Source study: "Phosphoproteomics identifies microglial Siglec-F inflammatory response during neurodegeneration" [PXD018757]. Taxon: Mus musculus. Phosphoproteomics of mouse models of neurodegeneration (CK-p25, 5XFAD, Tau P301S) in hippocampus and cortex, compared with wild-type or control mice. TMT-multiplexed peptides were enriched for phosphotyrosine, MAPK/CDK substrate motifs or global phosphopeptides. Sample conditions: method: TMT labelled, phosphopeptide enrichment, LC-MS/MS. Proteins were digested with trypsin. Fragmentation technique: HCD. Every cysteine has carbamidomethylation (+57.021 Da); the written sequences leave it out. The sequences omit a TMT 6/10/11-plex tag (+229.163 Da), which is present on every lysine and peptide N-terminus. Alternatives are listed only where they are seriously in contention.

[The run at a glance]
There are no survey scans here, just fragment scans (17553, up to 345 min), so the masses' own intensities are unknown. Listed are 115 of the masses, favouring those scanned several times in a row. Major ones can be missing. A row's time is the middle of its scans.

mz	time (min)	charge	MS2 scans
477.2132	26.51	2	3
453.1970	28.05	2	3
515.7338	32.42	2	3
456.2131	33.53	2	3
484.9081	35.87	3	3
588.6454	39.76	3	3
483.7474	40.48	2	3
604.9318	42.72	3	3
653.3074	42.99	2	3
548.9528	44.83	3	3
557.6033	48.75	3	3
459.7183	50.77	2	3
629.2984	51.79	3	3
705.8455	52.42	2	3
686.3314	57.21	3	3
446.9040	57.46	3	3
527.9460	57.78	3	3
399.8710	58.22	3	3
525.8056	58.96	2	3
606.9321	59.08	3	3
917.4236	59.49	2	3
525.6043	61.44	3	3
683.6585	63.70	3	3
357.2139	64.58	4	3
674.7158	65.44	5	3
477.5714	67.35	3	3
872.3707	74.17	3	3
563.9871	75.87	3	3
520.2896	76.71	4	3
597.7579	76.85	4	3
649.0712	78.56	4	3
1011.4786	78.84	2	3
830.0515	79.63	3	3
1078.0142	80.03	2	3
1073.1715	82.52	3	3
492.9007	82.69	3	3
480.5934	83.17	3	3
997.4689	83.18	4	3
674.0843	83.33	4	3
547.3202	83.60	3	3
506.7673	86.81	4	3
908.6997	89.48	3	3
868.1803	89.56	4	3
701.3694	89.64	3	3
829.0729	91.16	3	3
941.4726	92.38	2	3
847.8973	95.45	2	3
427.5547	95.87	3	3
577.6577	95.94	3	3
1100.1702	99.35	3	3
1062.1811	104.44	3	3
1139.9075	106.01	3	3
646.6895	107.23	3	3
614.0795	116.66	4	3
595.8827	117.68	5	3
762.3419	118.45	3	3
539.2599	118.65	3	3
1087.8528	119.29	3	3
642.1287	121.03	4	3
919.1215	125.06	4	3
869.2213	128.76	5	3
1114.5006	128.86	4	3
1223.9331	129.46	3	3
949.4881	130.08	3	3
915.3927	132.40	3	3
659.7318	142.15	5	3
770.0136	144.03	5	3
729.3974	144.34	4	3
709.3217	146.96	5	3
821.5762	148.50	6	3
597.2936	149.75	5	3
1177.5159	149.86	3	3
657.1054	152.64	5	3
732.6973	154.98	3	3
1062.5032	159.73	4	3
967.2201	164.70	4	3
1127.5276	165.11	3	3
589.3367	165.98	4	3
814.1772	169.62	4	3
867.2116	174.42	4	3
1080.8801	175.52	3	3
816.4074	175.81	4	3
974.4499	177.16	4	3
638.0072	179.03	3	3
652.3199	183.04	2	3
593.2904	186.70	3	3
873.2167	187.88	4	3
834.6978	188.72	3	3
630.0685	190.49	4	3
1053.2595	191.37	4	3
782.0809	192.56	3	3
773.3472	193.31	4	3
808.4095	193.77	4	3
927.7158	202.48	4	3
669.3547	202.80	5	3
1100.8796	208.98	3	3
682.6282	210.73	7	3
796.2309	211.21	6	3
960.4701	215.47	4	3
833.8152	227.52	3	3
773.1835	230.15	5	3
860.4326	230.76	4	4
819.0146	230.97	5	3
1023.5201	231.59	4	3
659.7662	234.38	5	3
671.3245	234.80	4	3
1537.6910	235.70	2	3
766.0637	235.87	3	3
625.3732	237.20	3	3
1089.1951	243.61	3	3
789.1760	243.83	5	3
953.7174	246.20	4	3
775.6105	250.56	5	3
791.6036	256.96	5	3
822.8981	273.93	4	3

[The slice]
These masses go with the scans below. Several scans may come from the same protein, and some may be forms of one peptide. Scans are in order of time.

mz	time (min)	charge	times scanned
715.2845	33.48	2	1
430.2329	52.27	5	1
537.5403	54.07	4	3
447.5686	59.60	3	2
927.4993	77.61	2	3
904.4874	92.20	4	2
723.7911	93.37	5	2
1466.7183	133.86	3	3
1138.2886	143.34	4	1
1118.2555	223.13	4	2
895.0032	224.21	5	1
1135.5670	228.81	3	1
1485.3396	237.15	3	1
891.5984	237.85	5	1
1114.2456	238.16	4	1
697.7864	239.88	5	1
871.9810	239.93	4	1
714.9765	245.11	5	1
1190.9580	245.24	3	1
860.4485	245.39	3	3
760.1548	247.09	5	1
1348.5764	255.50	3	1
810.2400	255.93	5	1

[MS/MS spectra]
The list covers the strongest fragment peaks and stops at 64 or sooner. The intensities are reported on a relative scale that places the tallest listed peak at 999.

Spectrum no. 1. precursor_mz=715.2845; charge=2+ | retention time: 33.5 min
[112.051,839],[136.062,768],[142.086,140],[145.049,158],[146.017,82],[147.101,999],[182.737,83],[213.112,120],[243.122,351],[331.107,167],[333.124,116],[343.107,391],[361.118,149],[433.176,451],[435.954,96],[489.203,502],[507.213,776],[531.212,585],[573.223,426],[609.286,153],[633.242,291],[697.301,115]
Peak labels: 633.242 y5
Proposed peptide: ET(ph)EQAY(ph)GSR, probability 0.35; ET(ph)EQAYGS(ph)R, probability 0.25
Protein: Uncharacterized protein (Nalf1, Q3UF37), if the peptide is right

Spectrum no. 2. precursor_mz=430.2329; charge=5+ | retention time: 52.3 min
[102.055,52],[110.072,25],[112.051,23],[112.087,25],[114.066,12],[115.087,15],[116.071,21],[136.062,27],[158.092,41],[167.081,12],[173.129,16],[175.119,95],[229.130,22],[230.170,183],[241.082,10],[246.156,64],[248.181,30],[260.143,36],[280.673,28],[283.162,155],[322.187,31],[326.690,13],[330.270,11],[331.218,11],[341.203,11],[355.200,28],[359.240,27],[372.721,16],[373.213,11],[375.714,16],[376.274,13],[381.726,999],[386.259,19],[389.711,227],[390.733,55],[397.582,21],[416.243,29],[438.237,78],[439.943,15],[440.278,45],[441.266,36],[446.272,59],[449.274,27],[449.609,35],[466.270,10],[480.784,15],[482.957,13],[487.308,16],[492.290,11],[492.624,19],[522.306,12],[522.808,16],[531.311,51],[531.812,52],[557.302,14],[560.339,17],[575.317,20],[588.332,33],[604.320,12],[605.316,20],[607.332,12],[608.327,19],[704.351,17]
Peak labels: 175.119 y1 +R | 246.156 y2 +A | 359.240 y3 +L | 446.272 y4 +S | 575.317 y5 +E | 704.351 y6 +E | 531.311 y7++ +K | 326.690 b3++ +HRE | 355.200 b4++ +G | 158.092 y1-NH3 | 229.130 y2-NH3 | 557.302 y5-H2O | 522.306 y7-H2O++ | 389.711 b5-H3PO4++ | 438.237 b6-H3PO4++ | 102.055 imm. E | 110.072 imm. H | 112.087 imm. R-NH3 | 230.170 cleaved tag | 531.812 y7++ isotope
Proposed peptide: HREGS(ph)PLKEESLAR, probability 0.99
Protein: Ermin (Ermn, Q5EBJ4)

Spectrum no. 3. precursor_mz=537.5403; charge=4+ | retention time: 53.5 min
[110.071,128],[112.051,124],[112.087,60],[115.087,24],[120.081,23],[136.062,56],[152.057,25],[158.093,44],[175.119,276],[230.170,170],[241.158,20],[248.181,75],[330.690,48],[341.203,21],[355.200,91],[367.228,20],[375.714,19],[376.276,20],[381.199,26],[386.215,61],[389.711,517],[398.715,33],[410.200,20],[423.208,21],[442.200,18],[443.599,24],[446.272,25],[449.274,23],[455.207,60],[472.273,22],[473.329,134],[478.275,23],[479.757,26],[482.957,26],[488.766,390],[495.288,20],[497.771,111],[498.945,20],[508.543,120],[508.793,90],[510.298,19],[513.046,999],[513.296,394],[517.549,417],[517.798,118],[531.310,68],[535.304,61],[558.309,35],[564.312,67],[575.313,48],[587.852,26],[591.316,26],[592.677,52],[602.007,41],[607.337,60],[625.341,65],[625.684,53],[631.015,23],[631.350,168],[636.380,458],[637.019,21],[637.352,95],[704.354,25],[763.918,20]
Same neutral mass as scan 2, in a different charge state. Recurring here: that scan's b4++, y1, y4, y5, y6 and y7++.
Peak labels: 175.119 y1 +R | 446.272 y4 +SLA | 575.313 y5 +E | 704.354 y6 +E | 531.310 y7++ +K | 587.852 y8++ +L | 636.380 y9++ +P | 367.228 b1 +H | 355.200 b4++ +REG | 158.093 y1-NH3 | 763.918 y12-H3PO4++ | 389.711 b5-H3PO4++ | 513.046 p-H3PO4++++ | 110.071 imm. H | 112.087 imm. R-NH3 | 230.170 cleaved tag | 513.296 p-H3PO4++++ isotope
Proposed peptide: HREGS(ph)PLKEESLAR, probability 0.99
Protein: Ermin (Ermn, Q5EBJ4)

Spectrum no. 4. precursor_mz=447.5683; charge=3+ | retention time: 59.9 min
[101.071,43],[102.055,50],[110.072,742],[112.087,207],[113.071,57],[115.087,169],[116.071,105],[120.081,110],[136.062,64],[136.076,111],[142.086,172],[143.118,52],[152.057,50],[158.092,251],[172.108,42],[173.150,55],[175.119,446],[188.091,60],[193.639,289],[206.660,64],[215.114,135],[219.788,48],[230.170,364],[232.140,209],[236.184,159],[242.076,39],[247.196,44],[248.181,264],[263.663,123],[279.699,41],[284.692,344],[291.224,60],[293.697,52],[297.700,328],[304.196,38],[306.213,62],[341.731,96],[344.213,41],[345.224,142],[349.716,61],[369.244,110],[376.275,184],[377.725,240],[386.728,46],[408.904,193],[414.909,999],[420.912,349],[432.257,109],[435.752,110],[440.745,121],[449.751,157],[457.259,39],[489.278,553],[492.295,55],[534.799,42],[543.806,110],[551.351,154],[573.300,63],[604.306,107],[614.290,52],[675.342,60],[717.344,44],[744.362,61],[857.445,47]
Peak labels: 175.119 y1 +R | 232.140 y2 +G | 345.224 y3 +L | 432.257 y4 +S | 489.278 y5 +G | 604.306 y6 +D | 675.342 y7 +A | 193.639 b1++ +R | 158.092 y1-NH3 | 215.114 y2-NH3 | 744.362 y8-H3PO4 | 857.445 y9-H3PO4 | 284.692 b3-H3PO4++ | 377.725 b5-H3PO4++ | 449.751 b7-H3PO4++ | 534.799 b9-H3PO4++ | 414.909 p-H3PO4+++ | 112.087 imm. R-NH3 | 230.170 cleaved tag
Proposed peptide: RLS(ph)ADGSLGR, probability 0.99
Protein: Ras and Rab interactor 1 (Rin1, Q921Q7)

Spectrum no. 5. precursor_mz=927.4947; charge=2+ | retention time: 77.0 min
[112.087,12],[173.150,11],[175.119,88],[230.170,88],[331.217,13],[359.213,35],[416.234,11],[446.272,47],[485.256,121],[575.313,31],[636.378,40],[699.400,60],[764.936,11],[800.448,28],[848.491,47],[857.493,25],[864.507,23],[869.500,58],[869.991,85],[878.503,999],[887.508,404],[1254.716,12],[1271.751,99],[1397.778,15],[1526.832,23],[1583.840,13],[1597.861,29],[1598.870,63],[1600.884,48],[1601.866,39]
Compared with scan 2, the neutral mass is about 293.15 Da lighter. Shared peaks include that scan's y1, y4 and y5.
Peak labels: 175.119 y1 +R | 446.272 y4 +SLA | 575.313 y5 +E | 1271.751 y9 | 636.378 y9++ | 359.213 b1 +E | 416.234 b2 +G | 1254.716 y9-NH3 | 485.256 b3-H3PO4 | 1397.778 b9-H3PO4 | 331.217 a1 | 878.503 p-H3PO4++ | 112.087 imm. R-NH3 | 230.170 cleaved tag
Proposed peptide: EGS(ph)PLKEESLAR, probability 0.99
Protein: Ermin (Ermn, Q5EBJ4)

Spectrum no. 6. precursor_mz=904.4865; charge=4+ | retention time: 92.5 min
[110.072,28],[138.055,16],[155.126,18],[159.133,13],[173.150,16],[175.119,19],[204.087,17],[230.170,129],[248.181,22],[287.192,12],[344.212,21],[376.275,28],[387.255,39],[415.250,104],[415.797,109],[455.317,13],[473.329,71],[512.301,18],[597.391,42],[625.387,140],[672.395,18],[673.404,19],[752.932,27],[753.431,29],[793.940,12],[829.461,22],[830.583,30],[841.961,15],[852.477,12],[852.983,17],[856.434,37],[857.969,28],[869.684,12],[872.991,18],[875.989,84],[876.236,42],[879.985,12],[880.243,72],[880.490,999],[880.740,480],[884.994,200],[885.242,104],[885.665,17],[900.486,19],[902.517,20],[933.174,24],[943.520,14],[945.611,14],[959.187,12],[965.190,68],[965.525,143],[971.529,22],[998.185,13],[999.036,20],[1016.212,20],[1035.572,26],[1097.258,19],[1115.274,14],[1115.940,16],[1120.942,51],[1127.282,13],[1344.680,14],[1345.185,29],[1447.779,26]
Peak labels: 376.275 y1 +K | 473.329 y2 +P | 830.583 y3 +K | 415.797 y3++ | 945.611 y4 +D | 672.395 y8++ | 793.940 y11++ +GGE | 829.461 y12++ +A | 857.969 y13++ +G | 287.192 b1 +G | 344.212 b2 +G | 415.250 b3 +A | 512.301 b4 +P | 625.387 b5 +L | 455.317 y2-H2O | 752.932 b12-H3PO4++ | 852.477 b14-H3PO4++ | 387.255 a3 | 597.391 a5 | 879.985 p-H3PO4++++ | 110.072 imm. H | 230.170 cleaved tag | 753.431 b12-H3PO4++ isotope | 852.983 b14-H3PO4++ isotope
Proposed peptide: GGAPLPPS(ph)GSKDQAVGAGGEFGGHDKPK, probability 0.50; GGAPLPPSGS(ph)KDQAVGAGGEFGGHDKPK, probability 0.45
Protein: Vesicular inhibitory amino acid transporter (Slc32a1, O35633)

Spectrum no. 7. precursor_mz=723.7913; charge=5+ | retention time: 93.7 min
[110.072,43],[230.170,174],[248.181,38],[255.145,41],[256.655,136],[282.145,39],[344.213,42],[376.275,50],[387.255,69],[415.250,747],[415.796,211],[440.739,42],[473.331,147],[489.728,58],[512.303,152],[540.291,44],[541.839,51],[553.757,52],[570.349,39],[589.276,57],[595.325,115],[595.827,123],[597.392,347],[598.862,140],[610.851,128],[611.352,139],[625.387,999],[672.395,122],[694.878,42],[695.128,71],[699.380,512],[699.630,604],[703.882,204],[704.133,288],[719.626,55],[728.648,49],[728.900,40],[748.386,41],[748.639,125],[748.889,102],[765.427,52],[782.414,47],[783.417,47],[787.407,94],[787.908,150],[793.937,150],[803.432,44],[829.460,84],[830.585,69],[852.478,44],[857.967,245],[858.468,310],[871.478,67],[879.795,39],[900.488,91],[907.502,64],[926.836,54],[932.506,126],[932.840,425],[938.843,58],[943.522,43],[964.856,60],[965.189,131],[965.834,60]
Peak labels: 376.275 y1 +K | 473.331 y2 +P | 830.585 y3 +K | 415.796 y3++ | 541.839 y5++ +HD | 570.349 y6++ +G | 598.862 y7++ +G | 672.395 y8++ +F | 765.427 y10++ +GE | 793.937 y11++ +G | 829.460 y12++ +A | 857.967 y13++ +G | 907.502 y14++ +V | 344.213 b2 +GG | 415.250 b3 +A | 512.303 b4 +P | 625.387 b5 +L | 852.478 b14-H3PO4++ | 387.255 a3 | 597.392 a5 | 110.072 imm. H | 230.170 cleaved tag | 858.468 y13++ isotope
Proposed peptide: GGAPLPPS(ph)GSKDQAVGAGGEFGGHDKPK, probability 0.60; GGAPLPPSGS(ph)KDQAVGAGGEFGGHDKPK, probability 0.40
Protein: Vesicular inhibitory amino acid transporter (Slc32a1, O35633)

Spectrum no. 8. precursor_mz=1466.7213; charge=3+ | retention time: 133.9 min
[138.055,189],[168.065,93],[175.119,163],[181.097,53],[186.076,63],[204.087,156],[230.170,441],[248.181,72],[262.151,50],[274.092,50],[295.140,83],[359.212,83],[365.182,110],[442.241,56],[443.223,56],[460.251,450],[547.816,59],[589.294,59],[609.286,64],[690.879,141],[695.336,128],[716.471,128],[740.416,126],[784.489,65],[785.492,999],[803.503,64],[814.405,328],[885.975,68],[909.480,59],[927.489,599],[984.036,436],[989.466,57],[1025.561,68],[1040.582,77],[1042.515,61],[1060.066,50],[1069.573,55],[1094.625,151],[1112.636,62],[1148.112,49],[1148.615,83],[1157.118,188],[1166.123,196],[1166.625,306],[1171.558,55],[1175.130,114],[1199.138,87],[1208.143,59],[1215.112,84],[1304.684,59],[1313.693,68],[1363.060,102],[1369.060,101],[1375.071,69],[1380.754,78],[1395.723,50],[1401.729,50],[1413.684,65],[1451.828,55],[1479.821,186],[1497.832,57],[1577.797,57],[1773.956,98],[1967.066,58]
Peak labels: 175.119 y1 +R | 927.489 b15++ | 1967.066 b16 +L | 984.036 b16++ | 1040.582 b17++ +I | 230.170 cleaved tag
Proposed peptide: MTVVGRLEGLIQPDDLINQLTFIM(ox)DANQTY(ph)LVS(ph)ER, probability 0.15; MTVVGRLEGLIQPDDLINQLTFIM(ox)DANQT(ph)YLVS(ph)ER, probability 0.10; MTVVGRLEGLIQPDDLINQLTFIM(ox)DANQT(ph)Y(ph)LVSER, probability 0.10; MTVVGRLEGLIQPDDLINQLT(ph)FIM(ox)DANQT(ph)YLVSER, probability 0.05
Protein: FAS-associated factor 2 (Faf2, Q3TDN2), if the peptide is right

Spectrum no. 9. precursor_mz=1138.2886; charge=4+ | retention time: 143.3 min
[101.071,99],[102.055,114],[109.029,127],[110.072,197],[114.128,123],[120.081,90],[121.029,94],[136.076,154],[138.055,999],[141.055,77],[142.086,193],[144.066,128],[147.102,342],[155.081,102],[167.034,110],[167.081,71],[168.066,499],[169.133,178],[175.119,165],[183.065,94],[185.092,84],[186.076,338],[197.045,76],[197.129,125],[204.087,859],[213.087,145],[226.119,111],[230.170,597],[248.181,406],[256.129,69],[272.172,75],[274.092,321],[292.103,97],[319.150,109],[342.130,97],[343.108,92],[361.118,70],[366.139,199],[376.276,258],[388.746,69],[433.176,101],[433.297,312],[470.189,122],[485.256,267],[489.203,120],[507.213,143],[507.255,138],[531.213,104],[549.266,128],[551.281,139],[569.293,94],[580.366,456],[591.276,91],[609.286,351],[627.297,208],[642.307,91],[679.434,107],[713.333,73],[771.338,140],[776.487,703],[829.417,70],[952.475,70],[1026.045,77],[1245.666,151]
Peak labels: 376.276 y1 +K | 433.297 y2 +G | 580.366 y3 +F | 679.434 y4 +V | 776.487 y5 +P | 388.746 y5++ | 1245.666 y9 | 485.256 b3-H3PO4 | 101.071 imm. Q | 102.055 imm. E | 120.081 imm. F | 230.170 cleaved tag
Proposed peptide: EGS(ph)PLKEESLAREDS(ph)PLGS(ph)PGSQPGTPDEQPVFGK, probability 0.20; EGS(ph)PLKEESLAREDS(ph)PLGSPGSQPGT(ph)PDEQPVFGK, probability 0.05; EGS(ph)PLKEES(ph)LAREDS(ph)PLGSPGSQPGTPDEQPVFGK, probability 0.05; EGS(ph)PLKEESLAREDSPLGS(ph)PGSQPGT(ph)PDEQPVFGK, probability 0.05
Protein: Ermin (Ermn, Q5EBJ4), if the peptide is right

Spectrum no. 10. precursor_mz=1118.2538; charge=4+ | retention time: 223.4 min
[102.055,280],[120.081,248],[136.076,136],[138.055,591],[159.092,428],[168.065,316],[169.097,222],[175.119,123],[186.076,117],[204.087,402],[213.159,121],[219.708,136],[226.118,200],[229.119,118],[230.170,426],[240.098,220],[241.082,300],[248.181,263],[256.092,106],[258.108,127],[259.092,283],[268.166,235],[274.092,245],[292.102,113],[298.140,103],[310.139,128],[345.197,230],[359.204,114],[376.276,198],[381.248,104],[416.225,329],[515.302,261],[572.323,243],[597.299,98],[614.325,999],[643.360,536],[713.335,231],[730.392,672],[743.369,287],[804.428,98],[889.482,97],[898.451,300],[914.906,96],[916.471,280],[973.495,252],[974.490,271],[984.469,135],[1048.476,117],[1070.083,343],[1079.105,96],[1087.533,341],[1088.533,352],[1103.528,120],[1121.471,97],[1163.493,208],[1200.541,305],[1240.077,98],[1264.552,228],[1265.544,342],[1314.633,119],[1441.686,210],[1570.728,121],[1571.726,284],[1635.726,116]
Peak labels: 175.119 y1 +R | 359.204 y3 +PS | 416.225 y4 +G | 614.325 y6 +PT | 743.369 y7 +E | 1048.476 y10 +SAM(ox) | 1163.493 y11 +D | 1264.552 y12 +T | 345.197 b1 +D | 515.302 b3 +VA | 572.323 b4 +G | 643.360 b5 +A | 730.392 b6 +S | 916.471 b7 +W | 973.495 b8 +G | 1087.533 b9 +N | 597.299 y6-NH3 | 984.469 y10-CH4SO | 1200.541 y12-CH4SO | 1441.686 b13-H3PO4 | 1570.728 b14-H3PO4 | 169.097 internal PA | 213.159 internal VL | 226.118 internal GPA | 229.119 internal VE | 240.098 internal EQ-H2O | 241.082 internal EE-H2O | 258.108 internal EQ | 259.092 internal EE | 268.166 internal PAV | 381.248 internal PAVL | 102.055 imm. E | 159.092 imm. W | 230.170 cleaved tag | 1088.533 b9 isotope
Proposed peptide: DVAGASWGNVS(ph)GEEEEEEDGPAVLVEQLTDSAM(ox)EPTGPSR, probability 0.90
Protein: Guanine nucleotide-binding protein-like 1 (Gnl1, P36916)

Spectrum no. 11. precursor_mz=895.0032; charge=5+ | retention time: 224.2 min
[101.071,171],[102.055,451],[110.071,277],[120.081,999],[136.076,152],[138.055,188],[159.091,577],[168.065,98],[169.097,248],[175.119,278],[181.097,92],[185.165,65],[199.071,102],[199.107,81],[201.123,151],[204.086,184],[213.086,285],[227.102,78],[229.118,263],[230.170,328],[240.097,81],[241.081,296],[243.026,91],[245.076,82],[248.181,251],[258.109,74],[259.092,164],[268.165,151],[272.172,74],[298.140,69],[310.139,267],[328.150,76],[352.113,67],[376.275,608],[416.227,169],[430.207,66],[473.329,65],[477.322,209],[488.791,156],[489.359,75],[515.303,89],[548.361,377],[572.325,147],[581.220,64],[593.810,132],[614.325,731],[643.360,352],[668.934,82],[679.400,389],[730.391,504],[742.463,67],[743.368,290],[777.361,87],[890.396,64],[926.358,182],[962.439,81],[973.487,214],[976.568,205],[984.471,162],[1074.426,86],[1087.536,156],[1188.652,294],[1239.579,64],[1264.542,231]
Peak labels: 175.119 y1 +R | 416.227 y4 +GPS | 614.325 y6 +PT | 743.368 y7 +E | 890.396 y8 +M(ox) | 1264.542 y12 | 515.303 b3 +DVA | 572.325 b4 +G | 643.360 b5 +A | 730.391 b6 +S | 973.487 b8 +WG | 1087.536 b9 +N | 984.471 y10-CH4SO | 268.165 internal PAV | 310.139 internal EPT-H2O | 328.150 internal EPT | 101.071 imm. Q | 102.055 imm. E | 159.091 imm. W | 230.170 cleaved tag
Proposed peptide: DVAGASWGNVS(ph)GEEEEEEDGPAVLVEQLTDSAM(ox)EPTGPSR as its M+1 isotope, probability 0.80
Protein: Guanine nucleotide-binding protein-like 1 (Gnl1, P36916), if the peptide is right

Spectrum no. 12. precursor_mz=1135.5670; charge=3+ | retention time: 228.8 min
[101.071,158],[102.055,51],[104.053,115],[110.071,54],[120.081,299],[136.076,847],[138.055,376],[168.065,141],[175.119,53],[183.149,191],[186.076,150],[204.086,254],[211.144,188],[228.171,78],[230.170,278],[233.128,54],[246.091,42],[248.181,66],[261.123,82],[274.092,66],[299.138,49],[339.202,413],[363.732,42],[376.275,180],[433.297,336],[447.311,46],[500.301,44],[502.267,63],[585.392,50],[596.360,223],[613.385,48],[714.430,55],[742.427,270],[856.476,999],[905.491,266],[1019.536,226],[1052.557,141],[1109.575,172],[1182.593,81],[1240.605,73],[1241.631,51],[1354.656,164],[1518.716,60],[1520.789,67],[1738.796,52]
Peak labels: 376.275 y1 +K | 433.297 y2 +G | 596.360 y3 +Y | 856.476 y5 +PY | 1019.536 y6 +Y | 1182.593 y7 +Y | 1520.789 y10 +PLQ | 500.301 b3 +VGN | 613.385 b4 +I | 742.427 b5 +E | 905.491 b6 +Y | 1052.557 b7 +F | 1109.575 b8 +G | 1240.605 b9 +M | 1354.656 b11 +GG | 585.392 a4 | 714.430 a5 | 183.149 internal PL-CO | 211.144 internal PL | 233.128 internal YP-CO | 246.091 internal GMG | 261.123 internal YP | 339.202 internal PLQ | 502.267 internal PLQY | 101.071 imm. Q | 102.055 imm. E | 104.053 imm. M | 120.081 imm. F | 136.076 imm. Y | 230.170 cleaved tag
Proposed peptide: VGNIEYFGMGGYYGFPLQYYPYYGK, probability 0.99
Protein: Sodium/potassium-transporting ATPase subunit beta-1 (Atp1b1, P14094)

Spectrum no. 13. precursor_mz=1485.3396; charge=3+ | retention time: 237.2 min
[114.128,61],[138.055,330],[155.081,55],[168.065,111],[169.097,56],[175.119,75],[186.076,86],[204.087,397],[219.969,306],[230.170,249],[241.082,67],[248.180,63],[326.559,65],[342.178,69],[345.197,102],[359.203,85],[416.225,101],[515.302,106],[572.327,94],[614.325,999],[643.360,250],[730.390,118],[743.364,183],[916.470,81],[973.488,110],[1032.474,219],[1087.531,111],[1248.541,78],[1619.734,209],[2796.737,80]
Relative to scan 10, the neutral mass is about 15.99 Da lighter. The peaks in common include scan 10's b7, b8, b9, y1, y3, y4, y6 and y7. Moved by the same mass: scan 10's y10 to 1032.474, y12 to 1248.541.
Peak labels: 175.119 y1 +R | 359.203 y3 +PS | 416.225 y4 +G | 614.325 y6 +PT | 743.364 y7 +E | 1032.474 y10 +SAM | 1248.541 y12 +TD | 345.197 b1 +D | 515.302 b3 +VA | 572.327 b4 +G | 643.360 b5 +A | 730.390 b6 +S | 916.470 b7 +W | 973.488 b8 +G | 1087.531 b9 +N | 342.178 y3-NH3 | 155.081 internal GP | 169.097 internal PA | 230.170 cleaved tag
Proposed peptide: DVAGASWGNVS(ph)GEEEEEEDGPAVLVEQLTDSAMEPTGPSR, probability 0.80; DVAGASWGNVSGEEEEEEDGPAVLVEQLT(ph)DSAMEPTGPSR, probability 0.05
Protein: Guanine nucleotide-binding protein-like 1 (Gnl1, P36916)

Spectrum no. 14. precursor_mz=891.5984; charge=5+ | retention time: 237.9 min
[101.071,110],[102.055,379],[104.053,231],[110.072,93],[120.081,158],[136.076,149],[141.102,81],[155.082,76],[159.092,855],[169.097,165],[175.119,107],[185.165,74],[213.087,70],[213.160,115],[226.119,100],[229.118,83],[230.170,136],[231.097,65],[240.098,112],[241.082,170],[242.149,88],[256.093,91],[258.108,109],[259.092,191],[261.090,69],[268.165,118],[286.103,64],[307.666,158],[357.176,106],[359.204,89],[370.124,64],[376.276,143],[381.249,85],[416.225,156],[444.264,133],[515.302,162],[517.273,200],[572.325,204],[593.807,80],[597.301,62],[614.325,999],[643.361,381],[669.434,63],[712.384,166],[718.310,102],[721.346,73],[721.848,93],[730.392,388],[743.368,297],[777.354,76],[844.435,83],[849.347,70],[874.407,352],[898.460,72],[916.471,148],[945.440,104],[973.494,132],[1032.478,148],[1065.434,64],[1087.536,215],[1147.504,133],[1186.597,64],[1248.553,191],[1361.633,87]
Against scan 10, this peptide measures about 16.03 Da lighter. Recurring here: that scan's b7, b8, b9, y1, y3, y4, y6 and y7.
Peak labels: 175.119 y1 +R | 359.204 y3 +PS | 416.225 y4 +G | 517.273 y5 +T | 614.325 y6 +P | 307.666 y6++ | 743.368 y7 +E | 874.407 y8 +M | 945.440 y9 +A | 1032.478 y10 +S | 1147.504 y11 +D | 1248.553 y12 +T | 1361.633 y13 +L | 444.264 b2 +DV | 515.302 b3 +A | 572.325 b4 +G | 643.361 b5 +A | 730.392 b6 +S | 916.471 b7 +W | 973.494 b8 +G | 1087.536 b9 +N | 1186.597 b10 +V | 597.301 y6-NH3 | 712.384 b6-H2O | 898.460 b7-H2O | 141.102 internal PA-CO | 155.082 internal GP | 169.097 internal PA | 185.165 internal VL-CO | 213.160 internal VL | 226.119 internal GPA | 229.118 internal VE | 231.097 internal EE-CO | 240.098 internal EQ-H2O | 241.082 internal EE-H2O | 242.149 internal QL | 258.108 internal EQ | 259.092 internal EE | 261.090 internal ME | 268.165 internal PAV | 357.176 internal VEQ | 381.249 internal PAVL | 101.071 imm. Q | 102.055 imm. E | 104.053 imm. M | 159.092 imm. W | 230.170 cleaved tag
Proposed peptide: DVAGASWGNVS(ph)GEEEEEEDGPAVLVEQLTDSAMEPTGPSR, probability 0.99
Protein: Guanine nucleotide-binding protein-like 1 (Gnl1, P36916)

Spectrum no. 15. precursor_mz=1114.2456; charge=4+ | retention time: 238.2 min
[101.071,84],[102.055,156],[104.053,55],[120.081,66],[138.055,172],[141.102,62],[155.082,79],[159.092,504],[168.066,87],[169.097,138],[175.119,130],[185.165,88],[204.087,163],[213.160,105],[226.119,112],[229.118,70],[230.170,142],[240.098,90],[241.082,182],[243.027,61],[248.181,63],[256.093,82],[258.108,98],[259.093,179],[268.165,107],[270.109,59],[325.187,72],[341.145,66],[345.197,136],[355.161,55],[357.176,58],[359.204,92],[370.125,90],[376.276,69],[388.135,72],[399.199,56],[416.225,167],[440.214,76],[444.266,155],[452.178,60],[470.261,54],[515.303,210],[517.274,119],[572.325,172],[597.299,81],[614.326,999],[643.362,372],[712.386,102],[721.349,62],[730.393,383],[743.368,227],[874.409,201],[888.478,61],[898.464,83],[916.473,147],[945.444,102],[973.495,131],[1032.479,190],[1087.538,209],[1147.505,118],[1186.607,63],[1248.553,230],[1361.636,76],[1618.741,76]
Same neutral mass as scan 14, at another charge and at about the same time. Recurring here: scan 14's y6, y7, y8, y9, y10, y11, y12 and y13.
Peak labels: 175.119 y1 +R | 359.204 y3 +PS | 416.225 y4 +G | 517.274 y5 +T | 614.326 y6 +P | 743.368 y7 +E | 874.409 y8 +M | 945.444 y9 +A | 1032.479 y10 +S | 1147.505 y11 +D | 1248.553 y12 +T | 1361.636 y13 +L | 1618.741 y15 +EQ | 345.197 b1 +D | 444.266 b2 +V | 515.303 b3 +A | 572.325 b4 +G | 643.362 b5 +A | 730.393 b6 +S | 916.473 b7 +W | 973.495 b8 +G | 1087.538 b9 +N | 1186.607 b10 +V | 399.199 y4-NH3 | 597.299 y6-NH3 | 712.386 b6-H2O | 898.464 b7-H2O | 888.478 a7 | 141.102 internal PA-CO | 155.082 internal GP | 169.097 internal PA | 185.165 internal VL-CO | 213.160 internal VL | 226.119 internal GPA | 229.118 internal VE | 240.098 internal EQ-H2O | 241.082 internal EE-H2O | 258.108 internal EQ | 259.093 internal EE | 268.165 internal PAV | 270.109 internal DGP | 325.187 internal GPAV | 341.145 internal DGPA | 357.176 internal VEQ | 370.125 internal EEE-H2O | 388.135 internal EEE | 440.214 internal PTGPS | 470.261 internal LVEQ | 101.071 imm. Q | 102.055 imm. E | 104.053 imm. M | 159.092 imm. W | 230.170 cleaved tag
Proposed peptide: DVAGASWGNVS(ph)GEEEEEEDGPAVLVEQLTDSAMEPTGPSR, probability 0.99
Protein: Guanine nucleotide-binding protein-like 1 (Gnl1, P36916)

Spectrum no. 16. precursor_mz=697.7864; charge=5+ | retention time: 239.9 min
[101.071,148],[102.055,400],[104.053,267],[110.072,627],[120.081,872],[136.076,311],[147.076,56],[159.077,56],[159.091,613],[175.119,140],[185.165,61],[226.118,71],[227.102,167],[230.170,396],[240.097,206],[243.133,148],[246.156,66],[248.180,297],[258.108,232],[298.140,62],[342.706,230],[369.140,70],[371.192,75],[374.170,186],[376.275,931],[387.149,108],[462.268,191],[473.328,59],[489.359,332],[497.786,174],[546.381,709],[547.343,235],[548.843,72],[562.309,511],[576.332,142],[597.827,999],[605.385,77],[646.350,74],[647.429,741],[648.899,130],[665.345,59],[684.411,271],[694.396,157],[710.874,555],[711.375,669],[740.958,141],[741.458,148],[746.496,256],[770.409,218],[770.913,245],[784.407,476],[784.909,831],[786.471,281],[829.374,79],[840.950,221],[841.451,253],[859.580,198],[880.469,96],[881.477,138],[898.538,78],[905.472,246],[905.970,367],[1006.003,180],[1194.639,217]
Peak labels: 376.275 y1 +K | 489.359 y2 +I | 546.381 y3 +G | 647.429 y4 +T | 746.496 y5 +V | 859.580 y6 +L | 576.332 b3 +QFA | 786.471 b5 +PI | 462.268 b6++ +H | 497.786 b7++ +A | 562.309 b8++ +E | 1194.639 b9 +A | 597.827 b9++ | 646.350 b10++ +P | 710.874 b11++ +E | 784.407 b12++ +F | 840.950 b13++ +I | 905.472 b14++ +E | 1006.003 b16-NH3++ | 159.077 internal TG | 227.102 internal PE | 240.097 internal EQ-H2O | 243.133 internal IE | 258.108 internal EQ | 298.140 internal EAP | 369.140 internal EQE-H2O | 371.192 internal QEI | 374.170 internal PEF | 387.149 internal EQE | 101.071 imm. Q | 102.055 imm. E | 104.053 imm. M | 110.072 imm. H | 120.081 imm. F | 230.170 cleaved tag | 711.375 b11++ isotope | 784.909 b12++ isotope | 841.451 b13++ isotope | 905.970 b14++ isotope
Proposed peptide: QFAPIHAEAPEFIEMSVEQEILVTGIK, probability 0.99
Protein: ATP synthase F(1) complex catalytic subunit beta, mitochondrial (Atp5f1b, P56480)

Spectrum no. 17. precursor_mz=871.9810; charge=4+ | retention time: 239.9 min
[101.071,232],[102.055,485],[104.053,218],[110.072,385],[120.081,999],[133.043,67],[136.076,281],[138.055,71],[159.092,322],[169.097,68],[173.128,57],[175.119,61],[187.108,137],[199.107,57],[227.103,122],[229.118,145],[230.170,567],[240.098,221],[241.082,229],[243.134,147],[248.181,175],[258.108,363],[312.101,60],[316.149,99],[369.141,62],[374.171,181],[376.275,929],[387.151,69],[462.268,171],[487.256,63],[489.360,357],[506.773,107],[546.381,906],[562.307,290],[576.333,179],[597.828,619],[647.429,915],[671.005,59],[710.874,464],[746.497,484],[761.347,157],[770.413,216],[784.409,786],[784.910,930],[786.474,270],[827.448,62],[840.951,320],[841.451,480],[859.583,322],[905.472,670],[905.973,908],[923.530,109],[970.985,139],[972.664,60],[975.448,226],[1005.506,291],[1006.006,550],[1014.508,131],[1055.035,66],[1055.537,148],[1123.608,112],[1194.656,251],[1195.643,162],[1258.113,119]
Same neutral mass as scan 16, at another charge and at about the same time. Shared peaks include that scan's b13++, b14++, y1, y2, y3, y4, y5 and y6.
Peak labels: 376.275 y1 +K | 489.360 y2 +I | 546.381 y3 +G | 647.429 y4 +T | 746.497 y5 +V | 859.583 y6 +L | 972.664 y7 +I | 576.333 b3 +QFA | 786.474 b5 +PI | 923.530 b6 +H | 462.268 b6++ | 1123.608 b8 +AE | 562.307 b8++ | 1194.656 b9 +A | 597.828 b9++ | 710.874 b11++ +PE | 784.409 b12++ +F | 840.951 b13++ +I | 905.472 b14++ +E | 970.985 b15++ +M | 1014.508 b16++ +S | 1005.506 b16-H2O++ | 1055.035 b17-H2O++ | 1055.537 b17-NH3++ | 169.097 internal AP | 187.108 internal SV | 199.107 internal PE-CO | 227.103 internal PE | 229.118 internal VE | 240.098 internal EQ-H2O | 243.134 internal IE | 258.108 internal EQ | 316.149 internal SVE | 369.141 internal EQE-H2O | 374.171 internal PEF | 387.151 internal EQE | 487.256 internal PEFI | 101.071 imm. Q | 102.055 imm. E | 104.053 imm. M | 110.072 imm. H | 120.081 imm. F | 230.170 cleaved tag | 784.910 b12++ isotope | 841.451 b13++ isotope | 905.973 b14++ isotope | 1006.006 b16-H2O++ isotope
Proposed peptide: QFAPIHAEAPEFIEMSVEQEILVTGIK, probability 0.99
Protein: ATP synthase F(1) complex catalytic subunit beta, mitochondrial (Atp5f1b, P56480)

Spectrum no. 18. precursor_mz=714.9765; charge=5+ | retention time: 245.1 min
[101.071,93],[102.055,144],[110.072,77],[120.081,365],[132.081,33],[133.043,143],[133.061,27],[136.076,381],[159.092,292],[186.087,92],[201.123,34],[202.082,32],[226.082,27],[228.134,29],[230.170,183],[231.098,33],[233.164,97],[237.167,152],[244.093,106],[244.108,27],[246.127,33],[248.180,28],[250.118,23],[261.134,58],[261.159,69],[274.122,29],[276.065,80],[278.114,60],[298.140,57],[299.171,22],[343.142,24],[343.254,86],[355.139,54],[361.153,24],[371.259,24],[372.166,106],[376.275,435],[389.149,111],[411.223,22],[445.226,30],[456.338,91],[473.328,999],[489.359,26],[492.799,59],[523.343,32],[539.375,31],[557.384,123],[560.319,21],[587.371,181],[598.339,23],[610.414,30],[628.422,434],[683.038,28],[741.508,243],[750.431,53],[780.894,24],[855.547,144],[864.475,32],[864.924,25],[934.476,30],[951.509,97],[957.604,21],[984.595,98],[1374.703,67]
Peak labels: 376.275 y1 +K | 473.328 y2 +P | 237.167 y2++ | 587.371 y3 +N | 750.431 y4 +Y | 864.475 y5 +N | 951.509 y6 +S | 343.254 b1 +L | 456.338 b2 +L | 557.384 b3 +T | 628.422 b4 +A | 741.508 b5 +L | 855.547 b6 +N | 984.595 b7 +E | 1374.703 b10 +CTE | 934.476 y6-NH3 | 539.375 b3-H2O | 610.414 b4-H2O | 186.087 internal GQ | 201.123 internal LS | 202.082 internal SN | 226.082 internal NE-H2O | 228.134 internal LN | 231.098 internal TE | 233.164 internal IF-CO | 244.093 internal NE | 244.108 internal WG | 246.127 internal CL-CO | 250.118 internal NY-CO | 261.159 internal IF | 274.122 internal CL | 276.065 internal DC | 278.114 internal NY | 299.171 internal ALN | 343.142 internal CLS-H2O | 361.153 internal CLS | 372.166 internal WGQ | 389.149 internal LDC | 101.071 imm. Q | 102.055 imm. E | 120.081 imm. F | 133.043 imm. C(cam) | 136.076 imm. Y | 159.092 imm. W | 230.170 cleaved tag
Proposed peptide: LLTALNECTEWGQIFILDCLSNYNPK, probability 0.99
Protein: AP-2 complex subunit beta (Ap2b1, Q9DBG3)

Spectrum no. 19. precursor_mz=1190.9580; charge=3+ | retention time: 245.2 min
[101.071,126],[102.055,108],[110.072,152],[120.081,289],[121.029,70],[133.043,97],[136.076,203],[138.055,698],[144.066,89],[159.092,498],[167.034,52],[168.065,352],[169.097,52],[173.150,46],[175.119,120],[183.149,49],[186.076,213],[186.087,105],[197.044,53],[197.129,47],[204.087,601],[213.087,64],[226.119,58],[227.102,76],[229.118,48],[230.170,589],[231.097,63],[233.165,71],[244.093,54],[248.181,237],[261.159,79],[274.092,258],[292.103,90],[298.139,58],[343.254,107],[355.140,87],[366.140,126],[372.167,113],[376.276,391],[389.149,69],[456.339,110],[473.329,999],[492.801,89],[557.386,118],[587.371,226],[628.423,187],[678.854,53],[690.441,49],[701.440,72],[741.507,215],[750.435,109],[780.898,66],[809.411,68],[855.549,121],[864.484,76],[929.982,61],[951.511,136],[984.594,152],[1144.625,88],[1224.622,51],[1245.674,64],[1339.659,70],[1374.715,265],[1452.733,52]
Same neutral mass as scan 18, in a different charge state and at about the same time. The peaks in common include scan 18's b7, b10, y1, y2, y3, y4, y5 and y6.
Peak labels: 376.276 y1 +K | 473.329 y2 +P | 587.371 y3 +N | 750.435 y4 +Y | 864.484 y5 +N | 951.511 y6 +S | 1224.622 y8 +CL | 1339.659 y9 +D | 1452.733 y10 +L | 343.254 b1 +L | 456.339 b2 +L | 557.386 b3 +T | 628.423 b4 +A | 741.507 b5 +L | 855.549 b6 +N | 984.594 b7 +E | 1144.625 b8 +C | 1245.674 b9 +T | 1374.715 b10 +E | 186.087 internal GQ | 213.087 internal TE-H2O | 229.118 internal LD | 231.097 internal TE | 233.165 internal IF-CO | 244.093 internal NE | 261.159 internal IF | 372.167 internal WGQ | 389.149 internal LDC | 101.071 imm. Q | 102.055 imm. E | 120.081 imm. F | 133.043 imm. C(cam) | 136.076 imm. Y | 159.092 imm. W | 230.170 cleaved tag
Proposed peptide: LLTALNECTEWGQIFILDCLSNYNPK, probability 0.99
Protein: AP-2 complex subunit beta (Ap2b1, Q9DBG3)

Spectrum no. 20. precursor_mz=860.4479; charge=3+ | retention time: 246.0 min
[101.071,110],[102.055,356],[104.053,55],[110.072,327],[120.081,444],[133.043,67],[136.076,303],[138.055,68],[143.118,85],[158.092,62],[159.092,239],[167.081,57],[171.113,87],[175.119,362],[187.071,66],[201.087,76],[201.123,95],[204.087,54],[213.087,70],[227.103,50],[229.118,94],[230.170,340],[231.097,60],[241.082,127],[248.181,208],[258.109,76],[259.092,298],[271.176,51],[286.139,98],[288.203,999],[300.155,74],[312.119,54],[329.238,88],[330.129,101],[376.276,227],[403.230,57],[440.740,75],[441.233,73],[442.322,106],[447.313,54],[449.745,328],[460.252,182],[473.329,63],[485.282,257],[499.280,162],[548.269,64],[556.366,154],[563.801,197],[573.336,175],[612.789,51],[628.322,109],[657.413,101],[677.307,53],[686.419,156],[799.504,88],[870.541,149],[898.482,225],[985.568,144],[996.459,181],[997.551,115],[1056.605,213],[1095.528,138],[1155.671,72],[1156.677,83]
Peak labels: 175.119 y1 +R | 288.203 y2 +I | 403.230 y3 +D | 460.252 y4 +G | 573.336 y5 +L | 686.419 y6 +L | 799.504 y7 +L | 870.541 y8 +A | 985.568 y9 +D | 1056.605 y10 +A | 1155.671 y11 +V | 329.238 b1 +V | 442.322 b2 +L | 556.366 b3 +N | 657.413 b4 +T | 996.459 b7 +GS(ph)D | 1095.528 b8 +V | 158.092 y1-NH3 | 271.176 y2-NH3 | 898.482 b7-H3PO4 | 997.551 b8-H3PO4 | 258.109 internal ADA | 286.139 internal VAD | 300.155 internal EAV | 312.119 internal EEA-H2O | 330.129 internal EEA | 102.055 imm. E | 230.170 cleaved tag | 1156.677 y11 isotope
Proposed peptide: VLNTGS(ph)DVEEAVADALLLGDIR, probability 0.90; VLNT(ph)GSDVEEAVADALLLGDIR, probability 0.10
Protein: CLIP-associating protein 2 (Clasp2, Q8BRT1)

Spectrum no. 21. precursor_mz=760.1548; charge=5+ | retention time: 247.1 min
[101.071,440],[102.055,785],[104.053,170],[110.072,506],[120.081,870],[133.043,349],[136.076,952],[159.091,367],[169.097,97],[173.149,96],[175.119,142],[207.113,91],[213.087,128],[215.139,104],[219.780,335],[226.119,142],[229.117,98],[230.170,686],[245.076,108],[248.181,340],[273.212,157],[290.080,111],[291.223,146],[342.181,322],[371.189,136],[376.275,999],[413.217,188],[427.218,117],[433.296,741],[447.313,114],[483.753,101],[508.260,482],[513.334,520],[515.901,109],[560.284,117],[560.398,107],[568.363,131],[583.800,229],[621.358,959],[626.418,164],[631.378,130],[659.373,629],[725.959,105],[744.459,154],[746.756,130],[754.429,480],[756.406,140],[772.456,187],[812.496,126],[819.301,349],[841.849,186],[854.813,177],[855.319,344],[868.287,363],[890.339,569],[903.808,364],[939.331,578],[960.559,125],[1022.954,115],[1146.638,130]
Peak labels: 376.275 y1 +K | 433.296 y2 +G | 621.358 y4 +GM | 754.429 y12++ | 508.260 b2 +YD | 868.287 b13++ | 903.808 b14++ +A | 939.331 b15++ +A | 819.301 b13-H3PO4++ | 854.813 b14-H3PO4++ | 890.339 b15-H3PO4++ | 213.087 internal DP | 215.139 internal LT | 229.117 internal VE | 245.076 internal ED | 342.181 internal PPF | 371.189 internal AAVE | 413.217 internal PPFA | 560.284 internal PPFAF | 102.055 imm. E | 104.053 imm. M | 110.072 imm. H | 120.081 imm. F | 136.076 imm. Y | 230.170 cleaved tag | 855.319 b14-H3PO4++ isotope
Proposed peptide: YDPDS(ph)GHDS(ph)GAEDAAVEALPPFAFLTIGMGK, probability 0.90
Protein: Tripartite motif-containing protein 46 (Trim46, Q7TNM2)

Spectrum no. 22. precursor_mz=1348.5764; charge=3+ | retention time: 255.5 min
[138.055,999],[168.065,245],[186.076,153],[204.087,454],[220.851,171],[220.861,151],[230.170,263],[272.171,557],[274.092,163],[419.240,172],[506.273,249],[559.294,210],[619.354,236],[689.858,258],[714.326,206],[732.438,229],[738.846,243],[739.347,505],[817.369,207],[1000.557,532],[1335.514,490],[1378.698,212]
Peak labels: 619.354 y3 +ENK | 714.326 b10++ | 230.170 cleaved tag
Proposed peptide: M(ox)HCGLLEEPDMDS(ph)TESWIERCLNES(ph)ENK, probability 0.15; M(ox)HCGLLEEPDMDSTES(ph)WIERCLNES(ph)ENK, probability 0.15; M(ox)HCGLLEEPDMDST(ph)ESWIERCLNES(ph)ENK, probability 0.10; M(ox)HCGLLEEPDMDS(ph)TES(ph)WIERCLNESENK, probability 0.10
Protein: Transcription factor RFX4 (Rfx4, Q7TNK1), if the peptide is right

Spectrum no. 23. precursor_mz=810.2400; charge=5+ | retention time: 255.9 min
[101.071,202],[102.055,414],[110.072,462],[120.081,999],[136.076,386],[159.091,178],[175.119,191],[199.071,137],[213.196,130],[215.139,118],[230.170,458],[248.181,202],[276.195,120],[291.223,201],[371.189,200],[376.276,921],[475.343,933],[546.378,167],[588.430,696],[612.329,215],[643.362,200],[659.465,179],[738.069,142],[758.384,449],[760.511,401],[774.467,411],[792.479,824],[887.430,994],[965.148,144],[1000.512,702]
Peak labels: 376.276 y1 +K | 475.343 y2 +V | 588.430 y3 +I | 659.465 y4 +A | 760.511 y5 +T | 643.362 b4 | 758.384 b5 +D | 887.430 b6 +E | 1000.512 b7 +L | 215.139 internal LT | 101.071 imm. Q | 102.055 imm. E | 110.072 imm. H | 120.081 imm. F | 230.170 cleaved tag
Proposed peptide: IDNADELLESFLEGFHDESTQVQLTLLTAIVK, probability 0.90
Protein: AP-2 complex subunit beta (Ap2b1, Q9DBG3)

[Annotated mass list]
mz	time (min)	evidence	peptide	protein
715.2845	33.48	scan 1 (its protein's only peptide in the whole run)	ET(ph)EQAY(ph)GSR (only a guess)	Nalf1, if the peptide is right (rests on one peptide)
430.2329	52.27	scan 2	HREGS(ph)PLKEESLAR	Ermn
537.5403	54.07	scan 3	HREGS(ph)PLKEESLAR	Ermn
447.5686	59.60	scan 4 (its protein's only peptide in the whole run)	RLS(ph)ADGSLGR	Rin1 (rests on one peptide)
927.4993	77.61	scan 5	EGS(ph)PLKEESLAR	Ermn
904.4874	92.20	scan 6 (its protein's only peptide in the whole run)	GGAPLPPS(ph)GSKDQAVGAGGEFGGHDKPK (site uncertain)	Slc32a1 (rests on one peptide)
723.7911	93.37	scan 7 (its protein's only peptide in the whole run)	GGAPLPPS(ph)GSKDQAVGAGGEFGGHDKPK (site uncertain)	Slc32a1 (rests on one peptide)
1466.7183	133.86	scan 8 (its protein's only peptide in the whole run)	MTVVGRLEGLIQPDDLINQLTFIM(ox)DANQTY(ph)LVS(ph)ER (only a guess)	Faf2, if the peptide is right (rests on one peptide)
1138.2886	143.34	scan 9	EGS(ph)PLKEESLAREDS(ph)PLGS(ph)PGSQPGTPDEQPVFGK (only a guess)	Ermn, if the peptide is right
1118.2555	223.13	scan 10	DVAGASWGNVS(ph)GEEEEEEDGPAVLVEQLTDSAM(ox)EPTGPSR	Gnl1
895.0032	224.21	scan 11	DVAGASWGNVS(ph)GEEEEEEDGPAVLVEQLTDSAM(ox)EPTGPSR as its M+1 isotope (uncertain)	Gnl1, if the peptide is right
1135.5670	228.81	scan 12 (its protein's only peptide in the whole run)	VGNIEYFGMGGYYGFPLQYYPYYGK	Atp1b1 (rests on one peptide)
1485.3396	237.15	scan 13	DVAGASWGNVS(ph)GEEEEEEDGPAVLVEQLTDSAMEPTGPSR (site uncertain)	Gnl1
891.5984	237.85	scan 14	DVAGASWGNVS(ph)GEEEEEEDGPAVLVEQLTDSAMEPTGPSR	Gnl1
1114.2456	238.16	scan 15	DVAGASWGNVS(ph)GEEEEEEDGPAVLVEQLTDSAMEPTGPSR	Gnl1
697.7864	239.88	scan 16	QFAPIHAEAPEFIEMSVEQEILVTGIK	Atp5f1b
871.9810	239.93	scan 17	QFAPIHAEAPEFIEMSVEQEILVTGIK	Atp5f1b
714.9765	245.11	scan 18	LLTALNECTEWGQIFILDCLSNYNPK	Ap2b1
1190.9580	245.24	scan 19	LLTALNECTEWGQIFILDCLSNYNPK	Ap2b1
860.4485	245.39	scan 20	VLNTGS(ph)DVEEAVADALLLGDIR (site uncertain)	Clasp2
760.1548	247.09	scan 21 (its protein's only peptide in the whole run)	YDPDS(ph)GHDS(ph)GAEDAAVEALPPFAFLTIGMGK	Trim46 (rests on one peptide)
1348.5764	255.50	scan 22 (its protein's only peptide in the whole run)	M(ox)HCGLLEEPDMDS(ph)TESWIERCLNES(ph)ENK (only a guess)	Rfx4, if the peptide is right (rests on one peptide)
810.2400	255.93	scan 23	IDNADELLESFLEGFHDESTQVQLTLLTAIVK	Ap2b1

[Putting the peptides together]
- Scans 2, 3 and 5: 2 peptides of Ermin (Ermn, Q5EBJ4). These scans cover residues 207-220 of its 281 residues. Scan 9 may belong here too.
- Scans 18, 19 and 23: 2 peptides of AP-2 complex subunit beta (Ap2b1, Q9DBG3). These scans cover residues 207-232 and 459-490 of its 937 residues.